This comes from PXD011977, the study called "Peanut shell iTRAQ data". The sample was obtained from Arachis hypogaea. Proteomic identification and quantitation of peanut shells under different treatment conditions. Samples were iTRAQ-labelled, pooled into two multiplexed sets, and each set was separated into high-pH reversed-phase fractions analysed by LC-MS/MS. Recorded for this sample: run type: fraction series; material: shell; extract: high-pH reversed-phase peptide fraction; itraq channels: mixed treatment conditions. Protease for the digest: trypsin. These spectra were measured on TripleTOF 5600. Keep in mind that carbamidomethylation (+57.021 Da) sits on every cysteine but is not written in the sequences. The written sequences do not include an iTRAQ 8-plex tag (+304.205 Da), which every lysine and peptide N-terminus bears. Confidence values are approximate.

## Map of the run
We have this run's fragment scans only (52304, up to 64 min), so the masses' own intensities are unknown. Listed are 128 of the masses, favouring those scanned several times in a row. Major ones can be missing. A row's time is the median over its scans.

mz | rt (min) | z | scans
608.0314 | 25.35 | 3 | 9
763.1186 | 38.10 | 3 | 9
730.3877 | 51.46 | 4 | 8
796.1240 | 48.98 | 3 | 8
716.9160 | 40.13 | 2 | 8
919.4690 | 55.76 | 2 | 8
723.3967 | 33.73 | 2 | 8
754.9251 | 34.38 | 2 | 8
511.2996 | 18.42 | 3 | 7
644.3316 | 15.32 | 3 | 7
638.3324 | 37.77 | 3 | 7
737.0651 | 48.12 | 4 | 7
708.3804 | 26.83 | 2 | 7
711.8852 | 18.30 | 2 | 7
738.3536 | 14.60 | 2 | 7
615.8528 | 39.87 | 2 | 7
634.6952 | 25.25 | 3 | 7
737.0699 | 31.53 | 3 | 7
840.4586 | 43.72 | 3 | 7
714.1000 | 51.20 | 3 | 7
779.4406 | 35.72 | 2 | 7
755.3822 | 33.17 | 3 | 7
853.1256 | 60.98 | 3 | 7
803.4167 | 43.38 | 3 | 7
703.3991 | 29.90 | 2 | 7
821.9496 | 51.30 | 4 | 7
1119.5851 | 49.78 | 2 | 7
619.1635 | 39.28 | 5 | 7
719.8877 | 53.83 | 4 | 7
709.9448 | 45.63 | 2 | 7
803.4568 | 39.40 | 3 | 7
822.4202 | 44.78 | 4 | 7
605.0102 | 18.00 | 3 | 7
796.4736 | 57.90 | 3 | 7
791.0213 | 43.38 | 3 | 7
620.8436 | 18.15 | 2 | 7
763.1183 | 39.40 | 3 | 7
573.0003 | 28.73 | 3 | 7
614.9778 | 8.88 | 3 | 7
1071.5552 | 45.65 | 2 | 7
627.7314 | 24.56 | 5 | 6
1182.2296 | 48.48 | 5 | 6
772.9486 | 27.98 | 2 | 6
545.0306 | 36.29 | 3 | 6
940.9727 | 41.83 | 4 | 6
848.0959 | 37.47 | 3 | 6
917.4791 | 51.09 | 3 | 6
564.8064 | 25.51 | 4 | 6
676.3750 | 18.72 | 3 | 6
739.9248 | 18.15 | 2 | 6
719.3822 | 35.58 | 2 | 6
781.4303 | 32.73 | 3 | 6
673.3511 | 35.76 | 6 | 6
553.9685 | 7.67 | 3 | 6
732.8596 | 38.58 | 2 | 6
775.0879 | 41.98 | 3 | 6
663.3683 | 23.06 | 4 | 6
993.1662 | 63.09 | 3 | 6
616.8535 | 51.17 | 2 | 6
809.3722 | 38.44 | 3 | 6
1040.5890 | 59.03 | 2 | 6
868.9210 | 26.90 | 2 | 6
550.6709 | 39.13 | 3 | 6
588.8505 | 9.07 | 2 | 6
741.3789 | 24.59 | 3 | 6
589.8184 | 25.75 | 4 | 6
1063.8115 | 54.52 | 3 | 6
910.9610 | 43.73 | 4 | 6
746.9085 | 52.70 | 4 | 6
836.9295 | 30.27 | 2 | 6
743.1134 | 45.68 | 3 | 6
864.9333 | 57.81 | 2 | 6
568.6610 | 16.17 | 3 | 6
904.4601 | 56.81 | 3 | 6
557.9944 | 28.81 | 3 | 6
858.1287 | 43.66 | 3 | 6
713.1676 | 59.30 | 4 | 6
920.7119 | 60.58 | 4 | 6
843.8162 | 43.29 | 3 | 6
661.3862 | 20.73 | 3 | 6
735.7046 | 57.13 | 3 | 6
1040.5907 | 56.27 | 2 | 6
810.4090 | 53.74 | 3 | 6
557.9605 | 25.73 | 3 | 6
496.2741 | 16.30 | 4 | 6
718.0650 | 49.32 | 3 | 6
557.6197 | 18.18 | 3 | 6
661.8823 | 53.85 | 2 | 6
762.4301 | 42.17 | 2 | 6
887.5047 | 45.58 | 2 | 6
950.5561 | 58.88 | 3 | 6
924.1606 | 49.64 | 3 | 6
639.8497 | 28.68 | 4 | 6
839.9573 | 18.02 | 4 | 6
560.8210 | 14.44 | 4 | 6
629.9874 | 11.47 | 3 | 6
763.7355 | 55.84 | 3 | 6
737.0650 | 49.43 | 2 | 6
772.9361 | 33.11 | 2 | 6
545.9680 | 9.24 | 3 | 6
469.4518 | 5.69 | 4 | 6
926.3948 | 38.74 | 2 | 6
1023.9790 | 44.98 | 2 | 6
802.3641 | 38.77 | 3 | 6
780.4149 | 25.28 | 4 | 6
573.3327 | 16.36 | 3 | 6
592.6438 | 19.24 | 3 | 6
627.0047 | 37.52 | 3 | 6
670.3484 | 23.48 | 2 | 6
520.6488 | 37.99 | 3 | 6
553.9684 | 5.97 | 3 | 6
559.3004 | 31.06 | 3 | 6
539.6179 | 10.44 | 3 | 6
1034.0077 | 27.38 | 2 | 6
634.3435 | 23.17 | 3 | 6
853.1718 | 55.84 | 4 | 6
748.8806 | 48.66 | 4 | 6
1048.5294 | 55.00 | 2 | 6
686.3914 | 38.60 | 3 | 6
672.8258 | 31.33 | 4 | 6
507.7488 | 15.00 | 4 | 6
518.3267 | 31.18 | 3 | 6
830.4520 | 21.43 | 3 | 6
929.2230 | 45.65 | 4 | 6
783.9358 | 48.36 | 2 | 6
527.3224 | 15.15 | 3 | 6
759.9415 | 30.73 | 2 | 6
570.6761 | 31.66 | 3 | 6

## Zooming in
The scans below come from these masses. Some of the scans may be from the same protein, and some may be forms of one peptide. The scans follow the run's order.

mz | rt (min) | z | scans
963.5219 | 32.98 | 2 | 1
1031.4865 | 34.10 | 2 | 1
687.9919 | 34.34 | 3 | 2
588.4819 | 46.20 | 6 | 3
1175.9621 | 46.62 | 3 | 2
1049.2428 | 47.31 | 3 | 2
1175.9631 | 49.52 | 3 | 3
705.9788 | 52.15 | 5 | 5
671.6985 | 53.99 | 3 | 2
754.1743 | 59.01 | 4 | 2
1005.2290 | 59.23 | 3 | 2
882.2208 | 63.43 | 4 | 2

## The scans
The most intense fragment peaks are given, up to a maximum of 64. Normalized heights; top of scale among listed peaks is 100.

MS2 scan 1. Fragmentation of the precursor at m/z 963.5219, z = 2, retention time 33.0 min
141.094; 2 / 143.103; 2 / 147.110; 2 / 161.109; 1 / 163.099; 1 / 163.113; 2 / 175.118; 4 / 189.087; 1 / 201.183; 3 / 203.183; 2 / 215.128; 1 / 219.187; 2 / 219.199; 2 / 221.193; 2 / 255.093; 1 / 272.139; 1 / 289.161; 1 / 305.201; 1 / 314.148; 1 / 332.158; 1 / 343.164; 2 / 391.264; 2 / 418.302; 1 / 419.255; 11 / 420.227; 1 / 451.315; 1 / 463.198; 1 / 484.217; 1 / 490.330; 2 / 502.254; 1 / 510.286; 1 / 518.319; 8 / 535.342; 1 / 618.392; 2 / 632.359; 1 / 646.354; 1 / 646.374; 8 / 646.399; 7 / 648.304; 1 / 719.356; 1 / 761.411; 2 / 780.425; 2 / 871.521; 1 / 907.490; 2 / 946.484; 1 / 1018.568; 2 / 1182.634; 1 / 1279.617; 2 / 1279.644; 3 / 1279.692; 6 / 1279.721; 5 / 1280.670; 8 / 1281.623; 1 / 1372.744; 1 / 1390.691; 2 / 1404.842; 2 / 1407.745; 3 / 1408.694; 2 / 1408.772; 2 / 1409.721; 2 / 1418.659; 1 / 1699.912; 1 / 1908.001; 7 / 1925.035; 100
Interpretation: NVQPQFQFIVMNR with an M+1 precursor
Estimated probability: 90%
From: mRNA-decapping enzyme-like protein (Ahy_A06g028295, A0A445CQR8)
Peak identities: y1 = 175.118, y2-NH3 = 272.139, y2 = 289.161, a1 = 391.264, b1 = 419.255, a2 = 490.330, y4-NH3 = 502.254, b2 = 518.319, a3 = 618.392, y5 = 632.359, b3 = 646.374, y7 = 907.490, b6 = 1018.568, y10 = 1279.644, y11-NH3 = 1390.691, y11 = 1407.745, p = 1925.035

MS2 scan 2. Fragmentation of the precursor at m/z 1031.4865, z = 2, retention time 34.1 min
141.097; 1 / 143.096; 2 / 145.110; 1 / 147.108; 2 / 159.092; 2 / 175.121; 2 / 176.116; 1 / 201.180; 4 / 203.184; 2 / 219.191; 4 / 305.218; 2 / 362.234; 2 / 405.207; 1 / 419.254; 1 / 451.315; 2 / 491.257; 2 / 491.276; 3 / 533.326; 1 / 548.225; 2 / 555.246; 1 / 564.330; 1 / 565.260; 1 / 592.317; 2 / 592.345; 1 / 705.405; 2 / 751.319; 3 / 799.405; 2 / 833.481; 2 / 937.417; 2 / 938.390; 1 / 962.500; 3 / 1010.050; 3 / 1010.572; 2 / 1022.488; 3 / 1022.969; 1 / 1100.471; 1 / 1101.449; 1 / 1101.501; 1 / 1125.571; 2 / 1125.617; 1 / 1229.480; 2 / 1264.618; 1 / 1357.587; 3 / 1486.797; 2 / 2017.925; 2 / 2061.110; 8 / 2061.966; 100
Interpretation: GETLQEYWWCTER
Estimated probability: 99%
From: Adenosylhomocysteinase (Ahy_B03g061767, A0A444ZRU7)
Peak identities: W immonium = 159.092, y1 = 175.121, b1 = 362.234, y3 = 405.207, b2 = 491.276, a3 = 564.330, b3 = 592.317, b4 = 705.405, y5 = 751.319, b5 = 833.481, b6 = 962.500, p-H2O^2 = 1022.488, p-NH3^2 = 1022.969, y7 = 1100.471, b7 = 1125.571, y8 = 1229.480, y9 = 1357.587, p = 2061.966

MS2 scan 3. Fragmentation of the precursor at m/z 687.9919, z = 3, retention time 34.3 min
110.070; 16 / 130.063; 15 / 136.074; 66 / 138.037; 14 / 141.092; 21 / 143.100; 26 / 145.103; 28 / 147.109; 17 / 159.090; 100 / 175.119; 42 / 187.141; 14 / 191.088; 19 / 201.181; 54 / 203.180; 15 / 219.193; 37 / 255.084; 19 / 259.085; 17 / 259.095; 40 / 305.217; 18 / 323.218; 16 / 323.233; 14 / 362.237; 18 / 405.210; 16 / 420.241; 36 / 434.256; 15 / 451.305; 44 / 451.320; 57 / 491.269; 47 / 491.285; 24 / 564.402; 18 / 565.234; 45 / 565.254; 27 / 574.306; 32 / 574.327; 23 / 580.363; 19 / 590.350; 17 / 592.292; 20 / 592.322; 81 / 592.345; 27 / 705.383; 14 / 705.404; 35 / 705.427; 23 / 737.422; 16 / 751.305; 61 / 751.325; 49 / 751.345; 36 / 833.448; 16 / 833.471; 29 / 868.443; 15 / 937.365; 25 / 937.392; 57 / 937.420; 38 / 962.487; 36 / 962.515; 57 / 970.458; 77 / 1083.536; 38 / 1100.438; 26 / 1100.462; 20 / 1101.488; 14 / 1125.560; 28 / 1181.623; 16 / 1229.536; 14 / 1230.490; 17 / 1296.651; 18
The same neutral mass as scan 2, in a different charge state and at about the same time. The peaks in common include that scan's b4, b5, b6, b7, y1, y3, y5 and y7.
Interpretation: GETLQEYWWCTER
Estimated probability: 99%
From: Adenosylhomocysteinase (Ahy_B03g061767, A0A444ZRU7)
Peak identities: Y immonium = 136.074, W immonium = 159.090, y1 = 175.119, b1 = 362.237, y3 = 405.210, b2 = 491.269, y4 = 565.234, b3-H2O = 574.306, b3 = 592.322, b4 = 705.404, y5 = 751.325, b5 = 833.471, y6 = 937.392, b6 = 962.515, y7 = 1100.462, b7 = 1125.560

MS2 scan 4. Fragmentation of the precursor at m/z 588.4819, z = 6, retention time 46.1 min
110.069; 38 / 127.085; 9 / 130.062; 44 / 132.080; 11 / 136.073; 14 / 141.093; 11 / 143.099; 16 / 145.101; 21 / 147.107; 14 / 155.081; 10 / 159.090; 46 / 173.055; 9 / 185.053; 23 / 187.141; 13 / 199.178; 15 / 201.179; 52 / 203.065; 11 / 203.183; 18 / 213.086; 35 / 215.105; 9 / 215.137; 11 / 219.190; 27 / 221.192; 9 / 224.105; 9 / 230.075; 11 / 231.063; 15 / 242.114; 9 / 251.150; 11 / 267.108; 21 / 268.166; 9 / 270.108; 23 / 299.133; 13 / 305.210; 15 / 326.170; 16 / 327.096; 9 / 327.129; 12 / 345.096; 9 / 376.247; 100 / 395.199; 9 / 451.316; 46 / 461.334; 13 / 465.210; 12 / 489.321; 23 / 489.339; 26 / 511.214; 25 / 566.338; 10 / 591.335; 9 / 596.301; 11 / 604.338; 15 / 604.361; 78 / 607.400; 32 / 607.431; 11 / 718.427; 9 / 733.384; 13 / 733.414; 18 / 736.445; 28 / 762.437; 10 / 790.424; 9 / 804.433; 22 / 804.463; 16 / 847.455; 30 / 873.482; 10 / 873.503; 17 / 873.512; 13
Interpretation: ALDWGPSGGPDLIVDDGGDATLLIHEGVK
Estimated probability: 90%
From: Adenosylhomocysteinase (Ahy_B03g061767, A0A444ZRU7)
Peak identities: H immonium = 110.069, W immonium = 159.090, int DGG = 230.075, int GPS = 242.114, int GPD = 270.108, int GPSG = 299.133, whole tag = 305.210, int PDL = 326.170, int GGPD = 327.129, b1 = 376.247, y1 = 451.316, a2 = 461.334, b2 = 489.339, int PSGGPD = 511.214, b3 = 604.361, y3 = 607.400, y4-H2O = 718.427, y4 = 736.445, a4 = 762.437, b4 = 790.424, b5 = 847.455, y5 = 873.512

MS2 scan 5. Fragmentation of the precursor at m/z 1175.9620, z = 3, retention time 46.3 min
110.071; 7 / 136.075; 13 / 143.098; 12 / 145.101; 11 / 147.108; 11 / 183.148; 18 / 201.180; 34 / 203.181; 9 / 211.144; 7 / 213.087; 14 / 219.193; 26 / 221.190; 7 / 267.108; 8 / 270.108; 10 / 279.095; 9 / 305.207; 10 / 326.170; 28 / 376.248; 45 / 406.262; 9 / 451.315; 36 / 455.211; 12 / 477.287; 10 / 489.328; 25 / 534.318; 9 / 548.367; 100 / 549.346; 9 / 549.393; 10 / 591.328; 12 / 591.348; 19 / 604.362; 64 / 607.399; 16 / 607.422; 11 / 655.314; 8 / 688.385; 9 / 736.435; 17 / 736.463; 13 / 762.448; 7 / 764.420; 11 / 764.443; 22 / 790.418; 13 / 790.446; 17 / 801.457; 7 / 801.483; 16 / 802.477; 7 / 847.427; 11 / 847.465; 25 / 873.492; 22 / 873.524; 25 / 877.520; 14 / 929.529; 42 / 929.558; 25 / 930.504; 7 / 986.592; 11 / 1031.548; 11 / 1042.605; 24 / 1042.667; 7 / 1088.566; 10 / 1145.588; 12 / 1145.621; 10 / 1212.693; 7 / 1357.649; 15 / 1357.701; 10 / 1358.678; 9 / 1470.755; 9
Same neutral mass as scan 4, at another charge and at about the same time. Shared peaks include scan 4's b1, b2, b3, b5, y1, y3 and y5.
Interpretation: ALDWGPSGGPDLIVDDGGDATLLIHEGVK
Estimated probability: 99%
From: Adenosylhomocysteinase (Ahy_B03g061767, A0A444ZRU7)
Peak identities: H immonium = 110.071, int GPD = 270.108, int PDL = 326.170, b1 = 376.248, y1 = 451.315, b2 = 489.328, b3 = 604.362, y3 = 607.399, y4 = 736.463, a4 = 762.448, b4 = 790.446, b5 = 847.465, y5 = 873.524, y6 = 986.592, b7 = 1031.548, b8 = 1088.566, b9 = 1145.588, b11 = 1357.649, b12 = 1470.755

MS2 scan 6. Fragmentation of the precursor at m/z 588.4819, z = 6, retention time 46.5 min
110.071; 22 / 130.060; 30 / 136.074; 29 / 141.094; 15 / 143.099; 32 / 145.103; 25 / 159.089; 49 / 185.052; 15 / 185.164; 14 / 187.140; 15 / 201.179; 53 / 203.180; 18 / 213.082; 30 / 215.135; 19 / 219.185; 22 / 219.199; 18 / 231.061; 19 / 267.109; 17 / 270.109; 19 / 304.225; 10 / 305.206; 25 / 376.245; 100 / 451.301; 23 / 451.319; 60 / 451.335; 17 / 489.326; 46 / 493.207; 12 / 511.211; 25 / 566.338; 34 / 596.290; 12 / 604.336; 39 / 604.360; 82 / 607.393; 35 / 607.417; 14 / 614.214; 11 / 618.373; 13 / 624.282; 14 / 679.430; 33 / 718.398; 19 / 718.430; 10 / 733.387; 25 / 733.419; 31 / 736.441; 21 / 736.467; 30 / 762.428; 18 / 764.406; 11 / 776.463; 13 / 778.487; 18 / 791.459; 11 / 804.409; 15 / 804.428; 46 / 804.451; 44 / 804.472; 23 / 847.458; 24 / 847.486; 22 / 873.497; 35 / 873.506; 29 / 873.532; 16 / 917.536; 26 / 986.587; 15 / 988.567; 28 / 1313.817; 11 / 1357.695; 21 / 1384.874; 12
Same precursor as scan 4 and at about the same time. Shared peaks include scan 4's b1, b3, b5, y1, y4 and y5.
Interpretation: ALDWGPSGGPDLIVDDGGDATLLIHEGVK
Estimated probability: 90%
From: Adenosylhomocysteinase (Ahy_B03g061767, A0A444ZRU7)
Peak identities: H immonium = 110.071, W immonium = 159.089, int GPD = 270.109, b1 = 376.245, y1 = 451.319, b2 = 489.326, int PSGGPD = 511.211, b3 = 604.360, y3 = 607.417, y4-H2O = 718.430, y4 = 736.441, b5 = 847.458, y5 = 873.506, y6 = 986.587, y9 = 1313.817, b11 = 1357.695

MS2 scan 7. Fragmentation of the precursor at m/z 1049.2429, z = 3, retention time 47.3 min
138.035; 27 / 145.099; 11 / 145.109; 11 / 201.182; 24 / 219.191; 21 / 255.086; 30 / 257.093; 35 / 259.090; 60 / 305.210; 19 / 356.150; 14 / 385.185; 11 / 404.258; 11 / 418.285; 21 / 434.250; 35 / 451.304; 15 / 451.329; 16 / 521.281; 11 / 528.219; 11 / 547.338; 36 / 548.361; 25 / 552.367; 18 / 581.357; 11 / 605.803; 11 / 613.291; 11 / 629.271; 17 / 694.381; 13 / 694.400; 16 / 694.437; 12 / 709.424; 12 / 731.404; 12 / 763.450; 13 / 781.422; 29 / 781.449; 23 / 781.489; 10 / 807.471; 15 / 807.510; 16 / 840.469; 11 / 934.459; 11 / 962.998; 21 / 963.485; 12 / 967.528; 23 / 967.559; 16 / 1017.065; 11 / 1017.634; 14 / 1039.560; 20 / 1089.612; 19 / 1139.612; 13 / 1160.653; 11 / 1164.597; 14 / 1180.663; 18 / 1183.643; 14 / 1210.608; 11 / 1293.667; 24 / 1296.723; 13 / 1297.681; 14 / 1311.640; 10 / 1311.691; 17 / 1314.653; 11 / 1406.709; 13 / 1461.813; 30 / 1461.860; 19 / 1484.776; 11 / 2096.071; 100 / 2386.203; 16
Interpretation: LYQMQANGTLLFPAINVNDSVTK
Estimated probability: 99%
From: Adenosylhomocysteinase (Ahy_B03g061767, A0A444ZRU7)
Peak identities: y2 = 552.367, b2 = 581.357, b3 = 709.424, y11^2 = 731.404, b4 = 840.469, y6 = 967.528, b6 = 1039.560, y18^2 = 1089.612, y8 = 1180.663, b8 = 1210.608, b9-H2O = 1293.667, b9 = 1311.691, y11 = 1461.813

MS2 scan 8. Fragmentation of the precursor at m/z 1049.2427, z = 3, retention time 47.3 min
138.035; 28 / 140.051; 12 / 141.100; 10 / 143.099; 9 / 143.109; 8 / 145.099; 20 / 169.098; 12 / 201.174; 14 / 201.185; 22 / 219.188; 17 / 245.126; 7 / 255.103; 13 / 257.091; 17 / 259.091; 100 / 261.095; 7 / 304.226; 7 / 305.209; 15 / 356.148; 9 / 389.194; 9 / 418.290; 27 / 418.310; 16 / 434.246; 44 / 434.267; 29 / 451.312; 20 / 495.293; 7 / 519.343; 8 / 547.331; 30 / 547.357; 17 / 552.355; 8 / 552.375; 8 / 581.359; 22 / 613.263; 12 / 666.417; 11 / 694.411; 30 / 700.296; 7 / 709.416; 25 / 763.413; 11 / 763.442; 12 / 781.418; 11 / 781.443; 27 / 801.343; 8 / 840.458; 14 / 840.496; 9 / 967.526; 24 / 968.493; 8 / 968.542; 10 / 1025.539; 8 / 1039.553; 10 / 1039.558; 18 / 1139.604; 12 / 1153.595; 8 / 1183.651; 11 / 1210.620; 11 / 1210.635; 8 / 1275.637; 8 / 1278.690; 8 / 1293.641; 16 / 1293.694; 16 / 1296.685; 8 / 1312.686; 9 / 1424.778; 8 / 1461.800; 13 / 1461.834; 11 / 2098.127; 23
Same precursor as scan 7 and at about the same time. Recurring here: that scan's b2, b3, b4, b6, b8, y2, y6 and y11.
Interpretation: LYQMQANGTLLFPAINVNDSVTK
Estimated probability: 99%
From: Adenosylhomocysteinase (Ahy_B03g061767, A0A444ZRU7)
Peak identities: b1 = 418.290, y1 = 451.312, int PAINV = 495.293, y2 = 552.375, b2 = 581.359, b3 = 709.416, b4 = 840.458, y6 = 967.526, y15^2 = 968.542, b6 = 1039.553, b7 = 1153.595, b8 = 1210.620, y20-NH3^2 = 1210.635, b9-H2O = 1293.641, b10 = 1424.778, y11 = 1461.834

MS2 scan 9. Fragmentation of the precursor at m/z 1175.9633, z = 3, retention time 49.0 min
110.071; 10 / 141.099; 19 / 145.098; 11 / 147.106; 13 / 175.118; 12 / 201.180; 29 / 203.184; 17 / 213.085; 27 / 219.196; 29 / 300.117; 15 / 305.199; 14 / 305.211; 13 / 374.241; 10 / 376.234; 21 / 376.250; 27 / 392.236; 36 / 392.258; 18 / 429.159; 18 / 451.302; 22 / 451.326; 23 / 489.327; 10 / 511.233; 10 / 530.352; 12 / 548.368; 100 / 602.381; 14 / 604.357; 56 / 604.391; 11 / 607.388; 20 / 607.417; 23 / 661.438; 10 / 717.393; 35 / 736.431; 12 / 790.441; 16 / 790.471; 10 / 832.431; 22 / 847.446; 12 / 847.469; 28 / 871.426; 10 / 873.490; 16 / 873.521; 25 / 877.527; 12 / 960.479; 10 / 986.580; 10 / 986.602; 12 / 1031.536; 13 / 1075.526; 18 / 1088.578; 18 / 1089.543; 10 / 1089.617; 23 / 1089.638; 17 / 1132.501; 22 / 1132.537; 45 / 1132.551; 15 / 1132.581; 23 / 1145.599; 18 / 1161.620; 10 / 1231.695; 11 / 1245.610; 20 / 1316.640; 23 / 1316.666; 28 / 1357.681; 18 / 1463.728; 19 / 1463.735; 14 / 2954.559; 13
The same precursor as scan 5, but 3 min later. Shared peaks include that scan's b4, b5, b7, b8, b9, y1, y5 and y6.
Interpretation: ALDWGPSGGPDLIVDDGGDATLLIHEGVK
Estimated probability: 90%
From: Adenosylhomocysteinase (Ahy_B03g061767, A0A444ZRU7)
Peak identities: H immonium = 110.071, b1 = 376.250, y1 = 451.326, b2 = 489.327, b3 = 604.357, y3 = 607.417, b4 = 790.441, b5 = 847.469, y5 = 873.521, y6 = 986.602, b7 = 1031.536, b8 = 1088.578, b9 = 1145.599, b11 = 1357.681

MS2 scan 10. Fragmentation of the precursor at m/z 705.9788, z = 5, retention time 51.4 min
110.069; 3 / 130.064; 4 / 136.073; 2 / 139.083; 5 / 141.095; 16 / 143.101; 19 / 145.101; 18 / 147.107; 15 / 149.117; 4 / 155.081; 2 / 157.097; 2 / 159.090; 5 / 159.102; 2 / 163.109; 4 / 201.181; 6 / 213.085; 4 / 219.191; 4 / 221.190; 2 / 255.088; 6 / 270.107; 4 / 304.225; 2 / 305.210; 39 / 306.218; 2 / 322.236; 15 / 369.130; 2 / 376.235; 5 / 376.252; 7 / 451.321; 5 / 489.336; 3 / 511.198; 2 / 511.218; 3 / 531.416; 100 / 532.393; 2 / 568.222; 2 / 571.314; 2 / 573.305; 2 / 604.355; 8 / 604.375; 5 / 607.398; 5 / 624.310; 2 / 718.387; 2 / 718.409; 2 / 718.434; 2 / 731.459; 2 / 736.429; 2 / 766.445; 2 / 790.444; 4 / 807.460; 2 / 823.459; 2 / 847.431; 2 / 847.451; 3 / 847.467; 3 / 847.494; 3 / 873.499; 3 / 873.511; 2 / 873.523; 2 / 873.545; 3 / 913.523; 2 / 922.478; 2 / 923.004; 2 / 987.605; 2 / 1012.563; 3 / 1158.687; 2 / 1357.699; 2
Same neutral mass as scan 5, in a different charge state, but 5 min later. The peaks in common include that scan's b1, b2, b3, b4, b5, y1, y3 and y5.
Interpretation: ALDWGPSGGPDLIVDDGGDATLLIHEGVK
Estimated probability: 90%
From: Adenosylhomocysteinase (Ahy_B03g061767, A0A444ZRU7)
Peak identities: H immonium = 110.069, W immonium = 159.090, b1 = 376.252, y1 = 451.321, b2 = 489.336, b3 = 604.355, y3 = 607.398, y4-H2O = 718.434, b4 = 790.444, y13^2 = 807.460, b5 = 847.467, y5 = 873.511, y15^2 = 922.478

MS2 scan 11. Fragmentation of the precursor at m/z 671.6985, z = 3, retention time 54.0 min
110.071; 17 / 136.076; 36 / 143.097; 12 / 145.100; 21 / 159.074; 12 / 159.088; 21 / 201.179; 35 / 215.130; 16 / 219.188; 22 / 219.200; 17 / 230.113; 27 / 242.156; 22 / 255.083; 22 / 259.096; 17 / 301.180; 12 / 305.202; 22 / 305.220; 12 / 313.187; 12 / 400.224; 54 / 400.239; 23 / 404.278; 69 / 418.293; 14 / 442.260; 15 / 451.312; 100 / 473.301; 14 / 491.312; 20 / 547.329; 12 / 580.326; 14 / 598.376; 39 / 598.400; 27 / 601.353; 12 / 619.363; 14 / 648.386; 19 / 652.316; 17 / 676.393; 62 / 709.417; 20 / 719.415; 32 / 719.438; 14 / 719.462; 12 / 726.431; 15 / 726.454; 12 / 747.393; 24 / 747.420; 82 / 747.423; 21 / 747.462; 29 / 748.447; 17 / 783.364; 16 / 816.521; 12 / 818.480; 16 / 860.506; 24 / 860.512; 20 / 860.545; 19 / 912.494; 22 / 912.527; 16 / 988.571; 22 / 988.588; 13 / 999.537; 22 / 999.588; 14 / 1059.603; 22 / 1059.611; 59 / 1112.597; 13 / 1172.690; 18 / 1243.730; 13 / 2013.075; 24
Interpretation: LETAVLLWMHDPAGR
Estimated probability: 90%
From: Annexin (Ahy_A05g022714, A0A445D1A3)
Peak identities: H immonium = 110.071, W immonium = 159.088, y4 = 400.224, b1 = 418.293, b2 = 547.329, b3 = 648.386, y6 = 652.316, b4 = 719.415, y7 = 783.364, b5 = 818.480, p = 2013.075

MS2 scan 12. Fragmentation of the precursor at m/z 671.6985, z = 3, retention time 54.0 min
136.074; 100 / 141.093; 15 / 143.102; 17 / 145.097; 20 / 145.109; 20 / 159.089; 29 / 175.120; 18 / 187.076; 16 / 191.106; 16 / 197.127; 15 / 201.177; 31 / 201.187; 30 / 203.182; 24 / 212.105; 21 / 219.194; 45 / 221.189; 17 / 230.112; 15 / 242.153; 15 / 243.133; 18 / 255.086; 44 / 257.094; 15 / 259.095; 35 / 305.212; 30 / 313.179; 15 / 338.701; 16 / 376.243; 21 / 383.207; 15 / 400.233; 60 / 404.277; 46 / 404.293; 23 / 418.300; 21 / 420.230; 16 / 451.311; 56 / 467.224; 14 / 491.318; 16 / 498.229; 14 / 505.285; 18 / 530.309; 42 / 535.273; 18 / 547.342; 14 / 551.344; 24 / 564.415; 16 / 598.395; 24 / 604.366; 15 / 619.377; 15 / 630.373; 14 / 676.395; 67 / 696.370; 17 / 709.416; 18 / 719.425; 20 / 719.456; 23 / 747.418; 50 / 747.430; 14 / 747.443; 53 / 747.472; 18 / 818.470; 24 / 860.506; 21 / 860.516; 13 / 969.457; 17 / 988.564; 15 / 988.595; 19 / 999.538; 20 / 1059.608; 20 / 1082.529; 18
The same precursor as scan 11 and at about the same time. Shared peaks include that scan's b1, b2, b4 and y4.
Interpretation: LETAVLLWMHDPAGR
Estimated probability: 90%
From: Annexin (Ahy_A05g022714, A0A445D1A3)
Peak identities: y1 = 175.120, whole tag = 305.212, y4-NH3 = 383.207, y4 = 400.233, b1 = 418.300, y5-NH3 = 498.229, b2 = 547.342, b4 = 719.425, y9 = 1082.529

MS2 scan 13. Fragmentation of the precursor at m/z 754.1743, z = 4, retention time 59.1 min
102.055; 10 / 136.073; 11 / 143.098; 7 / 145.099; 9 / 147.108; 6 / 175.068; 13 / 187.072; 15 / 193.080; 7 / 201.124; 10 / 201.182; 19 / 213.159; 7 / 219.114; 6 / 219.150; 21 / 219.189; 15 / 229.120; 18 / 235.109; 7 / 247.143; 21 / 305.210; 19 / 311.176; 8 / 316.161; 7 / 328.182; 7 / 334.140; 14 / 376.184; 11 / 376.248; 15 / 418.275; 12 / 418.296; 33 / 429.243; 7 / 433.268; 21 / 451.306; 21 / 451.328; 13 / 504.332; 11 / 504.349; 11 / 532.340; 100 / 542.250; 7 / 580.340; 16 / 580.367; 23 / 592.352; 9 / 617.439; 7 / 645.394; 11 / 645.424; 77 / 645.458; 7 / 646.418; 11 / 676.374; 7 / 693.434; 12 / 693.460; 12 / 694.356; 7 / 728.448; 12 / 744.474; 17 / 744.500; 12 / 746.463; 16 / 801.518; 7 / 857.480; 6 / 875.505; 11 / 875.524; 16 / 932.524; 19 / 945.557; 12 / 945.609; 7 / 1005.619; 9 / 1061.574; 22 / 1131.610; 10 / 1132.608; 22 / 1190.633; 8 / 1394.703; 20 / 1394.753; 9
Interpretation: AGVLVGSGMGGLTVFSDGVQALIEK
Estimated probability: 90%
From: 3-oxoacyl-[acyl-carrier-protein] synthase I, chloroplastic (Ahy_A03g010415, A0A445DMI3)
Peak identities: E immonium = 102.055, whole tag = 305.210, b1 = 376.248, b2 = 433.268, a3 = 504.349, b3 = 532.340, y2 = 580.367, b4 = 645.424, y3 = 693.434, b5 = 744.500, b6 = 801.518, y15-NH3^2 = 932.524, b8 = 945.557, y6 = 1005.619, b11 = 1190.633

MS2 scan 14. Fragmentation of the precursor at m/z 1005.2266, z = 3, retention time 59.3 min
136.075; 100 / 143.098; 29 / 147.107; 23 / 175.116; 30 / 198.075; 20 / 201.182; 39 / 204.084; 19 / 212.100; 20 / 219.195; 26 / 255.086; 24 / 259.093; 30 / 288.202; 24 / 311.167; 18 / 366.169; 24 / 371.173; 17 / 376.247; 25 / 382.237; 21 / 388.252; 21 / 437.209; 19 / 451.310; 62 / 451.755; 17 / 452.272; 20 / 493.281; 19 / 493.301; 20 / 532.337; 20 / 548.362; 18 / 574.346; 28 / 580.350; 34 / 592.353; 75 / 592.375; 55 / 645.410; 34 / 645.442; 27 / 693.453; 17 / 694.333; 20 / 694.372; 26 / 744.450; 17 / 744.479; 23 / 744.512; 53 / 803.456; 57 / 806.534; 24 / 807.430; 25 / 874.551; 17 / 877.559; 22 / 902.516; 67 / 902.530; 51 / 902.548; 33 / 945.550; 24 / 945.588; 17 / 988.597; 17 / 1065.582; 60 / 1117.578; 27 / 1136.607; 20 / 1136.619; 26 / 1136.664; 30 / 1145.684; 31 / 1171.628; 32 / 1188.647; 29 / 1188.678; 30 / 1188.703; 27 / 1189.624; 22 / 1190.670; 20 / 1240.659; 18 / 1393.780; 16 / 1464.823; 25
The same neutral mass as scan 13, at another charge and at about the same time. The peaks in common include scan 13's b1, b3, b4 and b8.
Interpretation: AGVLVGSGMGGLTVFSDGVQALIEK
Estimated probability: 90%
From: 3-oxoacyl-[acyl-carrier-protein] synthase I, chloroplastic (Ahy_A03g010415, A0A445DMI3)
Peak identities: b1 = 376.247, y1 = 451.310, b3 = 532.337, y2 = 580.350, b4 = 645.410, y3 = 693.453, b5 = 744.479, y4 = 806.534, y5 = 877.559, b8 = 945.550, y6-NH3 = 988.597, b11 = 1190.670

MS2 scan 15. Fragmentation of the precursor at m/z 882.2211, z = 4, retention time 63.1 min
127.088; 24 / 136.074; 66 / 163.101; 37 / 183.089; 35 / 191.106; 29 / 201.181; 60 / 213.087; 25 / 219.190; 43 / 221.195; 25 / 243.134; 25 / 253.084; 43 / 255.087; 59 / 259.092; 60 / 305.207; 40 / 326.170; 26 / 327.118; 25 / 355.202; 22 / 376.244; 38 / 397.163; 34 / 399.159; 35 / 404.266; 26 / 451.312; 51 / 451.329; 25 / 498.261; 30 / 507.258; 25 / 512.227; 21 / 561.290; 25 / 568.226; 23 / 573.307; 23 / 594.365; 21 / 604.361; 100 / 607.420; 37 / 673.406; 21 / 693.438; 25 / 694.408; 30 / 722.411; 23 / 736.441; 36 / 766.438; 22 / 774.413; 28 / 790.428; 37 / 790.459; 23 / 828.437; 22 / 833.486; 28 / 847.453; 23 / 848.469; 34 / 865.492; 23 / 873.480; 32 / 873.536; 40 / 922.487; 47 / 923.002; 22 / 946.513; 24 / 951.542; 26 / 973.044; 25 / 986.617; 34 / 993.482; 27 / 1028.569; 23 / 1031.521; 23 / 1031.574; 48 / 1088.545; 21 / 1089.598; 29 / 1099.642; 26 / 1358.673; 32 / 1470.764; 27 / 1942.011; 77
Same neutral mass as scan 10, at another charge, but 12 min later. Shared peaks include that scan's b1, b3, b4, b5, y1 and y15^2.
Interpretation: ALDWGPSGGPDLIVDDGGDATLLIHEGVK
Estimated probability: 90%
From: Adenosylhomocysteinase (Ahy_B03g061767, A0A444ZRU7)
Peak identities: b1 = 376.244, y1 = 451.312, b3 = 604.361, y3 = 607.420, y4 = 736.441, b4 = 790.428, b5 = 847.453, y15^2 = 922.487, y17^2 = 1028.569, b7 = 1031.521, b8 = 1088.545, b12 = 1470.764

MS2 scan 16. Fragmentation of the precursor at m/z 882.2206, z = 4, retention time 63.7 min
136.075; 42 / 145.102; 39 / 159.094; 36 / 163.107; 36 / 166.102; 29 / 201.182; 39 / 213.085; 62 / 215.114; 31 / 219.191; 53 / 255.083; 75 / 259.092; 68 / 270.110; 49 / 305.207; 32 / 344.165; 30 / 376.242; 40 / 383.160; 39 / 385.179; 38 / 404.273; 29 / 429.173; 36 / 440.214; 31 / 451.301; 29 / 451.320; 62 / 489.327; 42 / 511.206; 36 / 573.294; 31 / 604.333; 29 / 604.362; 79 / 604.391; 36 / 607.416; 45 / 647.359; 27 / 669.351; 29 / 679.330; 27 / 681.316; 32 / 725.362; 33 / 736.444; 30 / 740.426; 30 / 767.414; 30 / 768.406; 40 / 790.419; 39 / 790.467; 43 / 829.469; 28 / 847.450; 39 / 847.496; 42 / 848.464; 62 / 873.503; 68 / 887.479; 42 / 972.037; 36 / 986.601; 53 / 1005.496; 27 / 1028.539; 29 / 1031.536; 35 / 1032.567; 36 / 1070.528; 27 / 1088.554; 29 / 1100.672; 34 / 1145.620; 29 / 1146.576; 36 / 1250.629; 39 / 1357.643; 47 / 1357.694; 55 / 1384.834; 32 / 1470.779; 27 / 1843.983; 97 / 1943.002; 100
The same precursor as scan 15. Shared peaks include scan 15's b3, b5, b7, b8, b12, y1, y3 and y4.
Interpretation: ALDWGPSGGPDLIVDDGGDATLLIHEGVK
Estimated probability: 99%
From: Adenosylhomocysteinase (Ahy_B03g061767, A0A444ZRU7)
Peak identities: W immonium = 159.094, int GPD = 270.110, y1 = 451.320, b2 = 489.327, b3 = 604.362, y3 = 607.416, y4 = 736.444, b5 = 847.450, y5 = 873.503, y16^2 = 972.037, y6 = 986.601, b7 = 1031.536, b8 = 1088.554, b11 = 1357.694, y10 = 1384.834, b12 = 1470.779, y15 = 1843.983, y16 = 1943.002

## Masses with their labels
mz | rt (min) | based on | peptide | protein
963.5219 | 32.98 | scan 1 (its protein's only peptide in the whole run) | NVQPQFQFIVMNR with an M+1 precursor | mRNA-decapping enzyme-like protein (A0A445CQR8) (rests on one peptide)
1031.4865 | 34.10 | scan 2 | GETLQEYWWCTER | Adenosylhomocysteinase (A0A444ZRU7)
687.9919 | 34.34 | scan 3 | GETLQEYWWCTER | Adenosylhomocysteinase (A0A444ZRU7)
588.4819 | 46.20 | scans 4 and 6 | ALDWGPSGGPDLIVDDGGDATLLIHEGVK | Adenosylhomocysteinase (A0A444ZRU7)
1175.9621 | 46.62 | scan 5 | ALDWGPSGGPDLIVDDGGDATLLIHEGVK | Adenosylhomocysteinase (A0A444ZRU7)
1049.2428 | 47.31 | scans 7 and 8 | LYQMQANGTLLFPAINVNDSVTK | Adenosylhomocysteinase (A0A444ZRU7)
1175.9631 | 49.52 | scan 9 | ALDWGPSGGPDLIVDDGGDATLLIHEGVK | Adenosylhomocysteinase (A0A444ZRU7)
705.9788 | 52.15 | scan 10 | ALDWGPSGGPDLIVDDGGDATLLIHEGVK | Adenosylhomocysteinase (A0A444ZRU7)
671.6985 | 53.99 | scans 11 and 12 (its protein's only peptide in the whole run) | LETAVLLWMHDPAGR | Annexin (A0A445D1A3) (rests on one peptide)
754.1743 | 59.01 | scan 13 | AGVLVGSGMGGLTVFSDGVQALIEK | 3-oxoacyl-[acyl-carrier-protein] synthase I, chloroplastic (A0A445DMI3)
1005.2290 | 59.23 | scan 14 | AGVLVGSGMGGLTVFSDGVQALIEK | 3-oxoacyl-[acyl-carrier-protein] synthase I, chloroplastic (A0A445DMI3)
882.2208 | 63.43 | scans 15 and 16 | ALDWGPSGGPDLIVDDGGDATLLIHEGVK | Adenosylhomocysteinase (A0A444ZRU7)

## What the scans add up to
- Scans 2, 3, 4, 5, 6, 7, 8, 9, 10, 15 and 16: 3 peptides of Adenosylhomocysteinase (Ahy_B03g061767, A0A444ZRU7). These scans cover residues 111-152 and 213-235 of its 485 residues.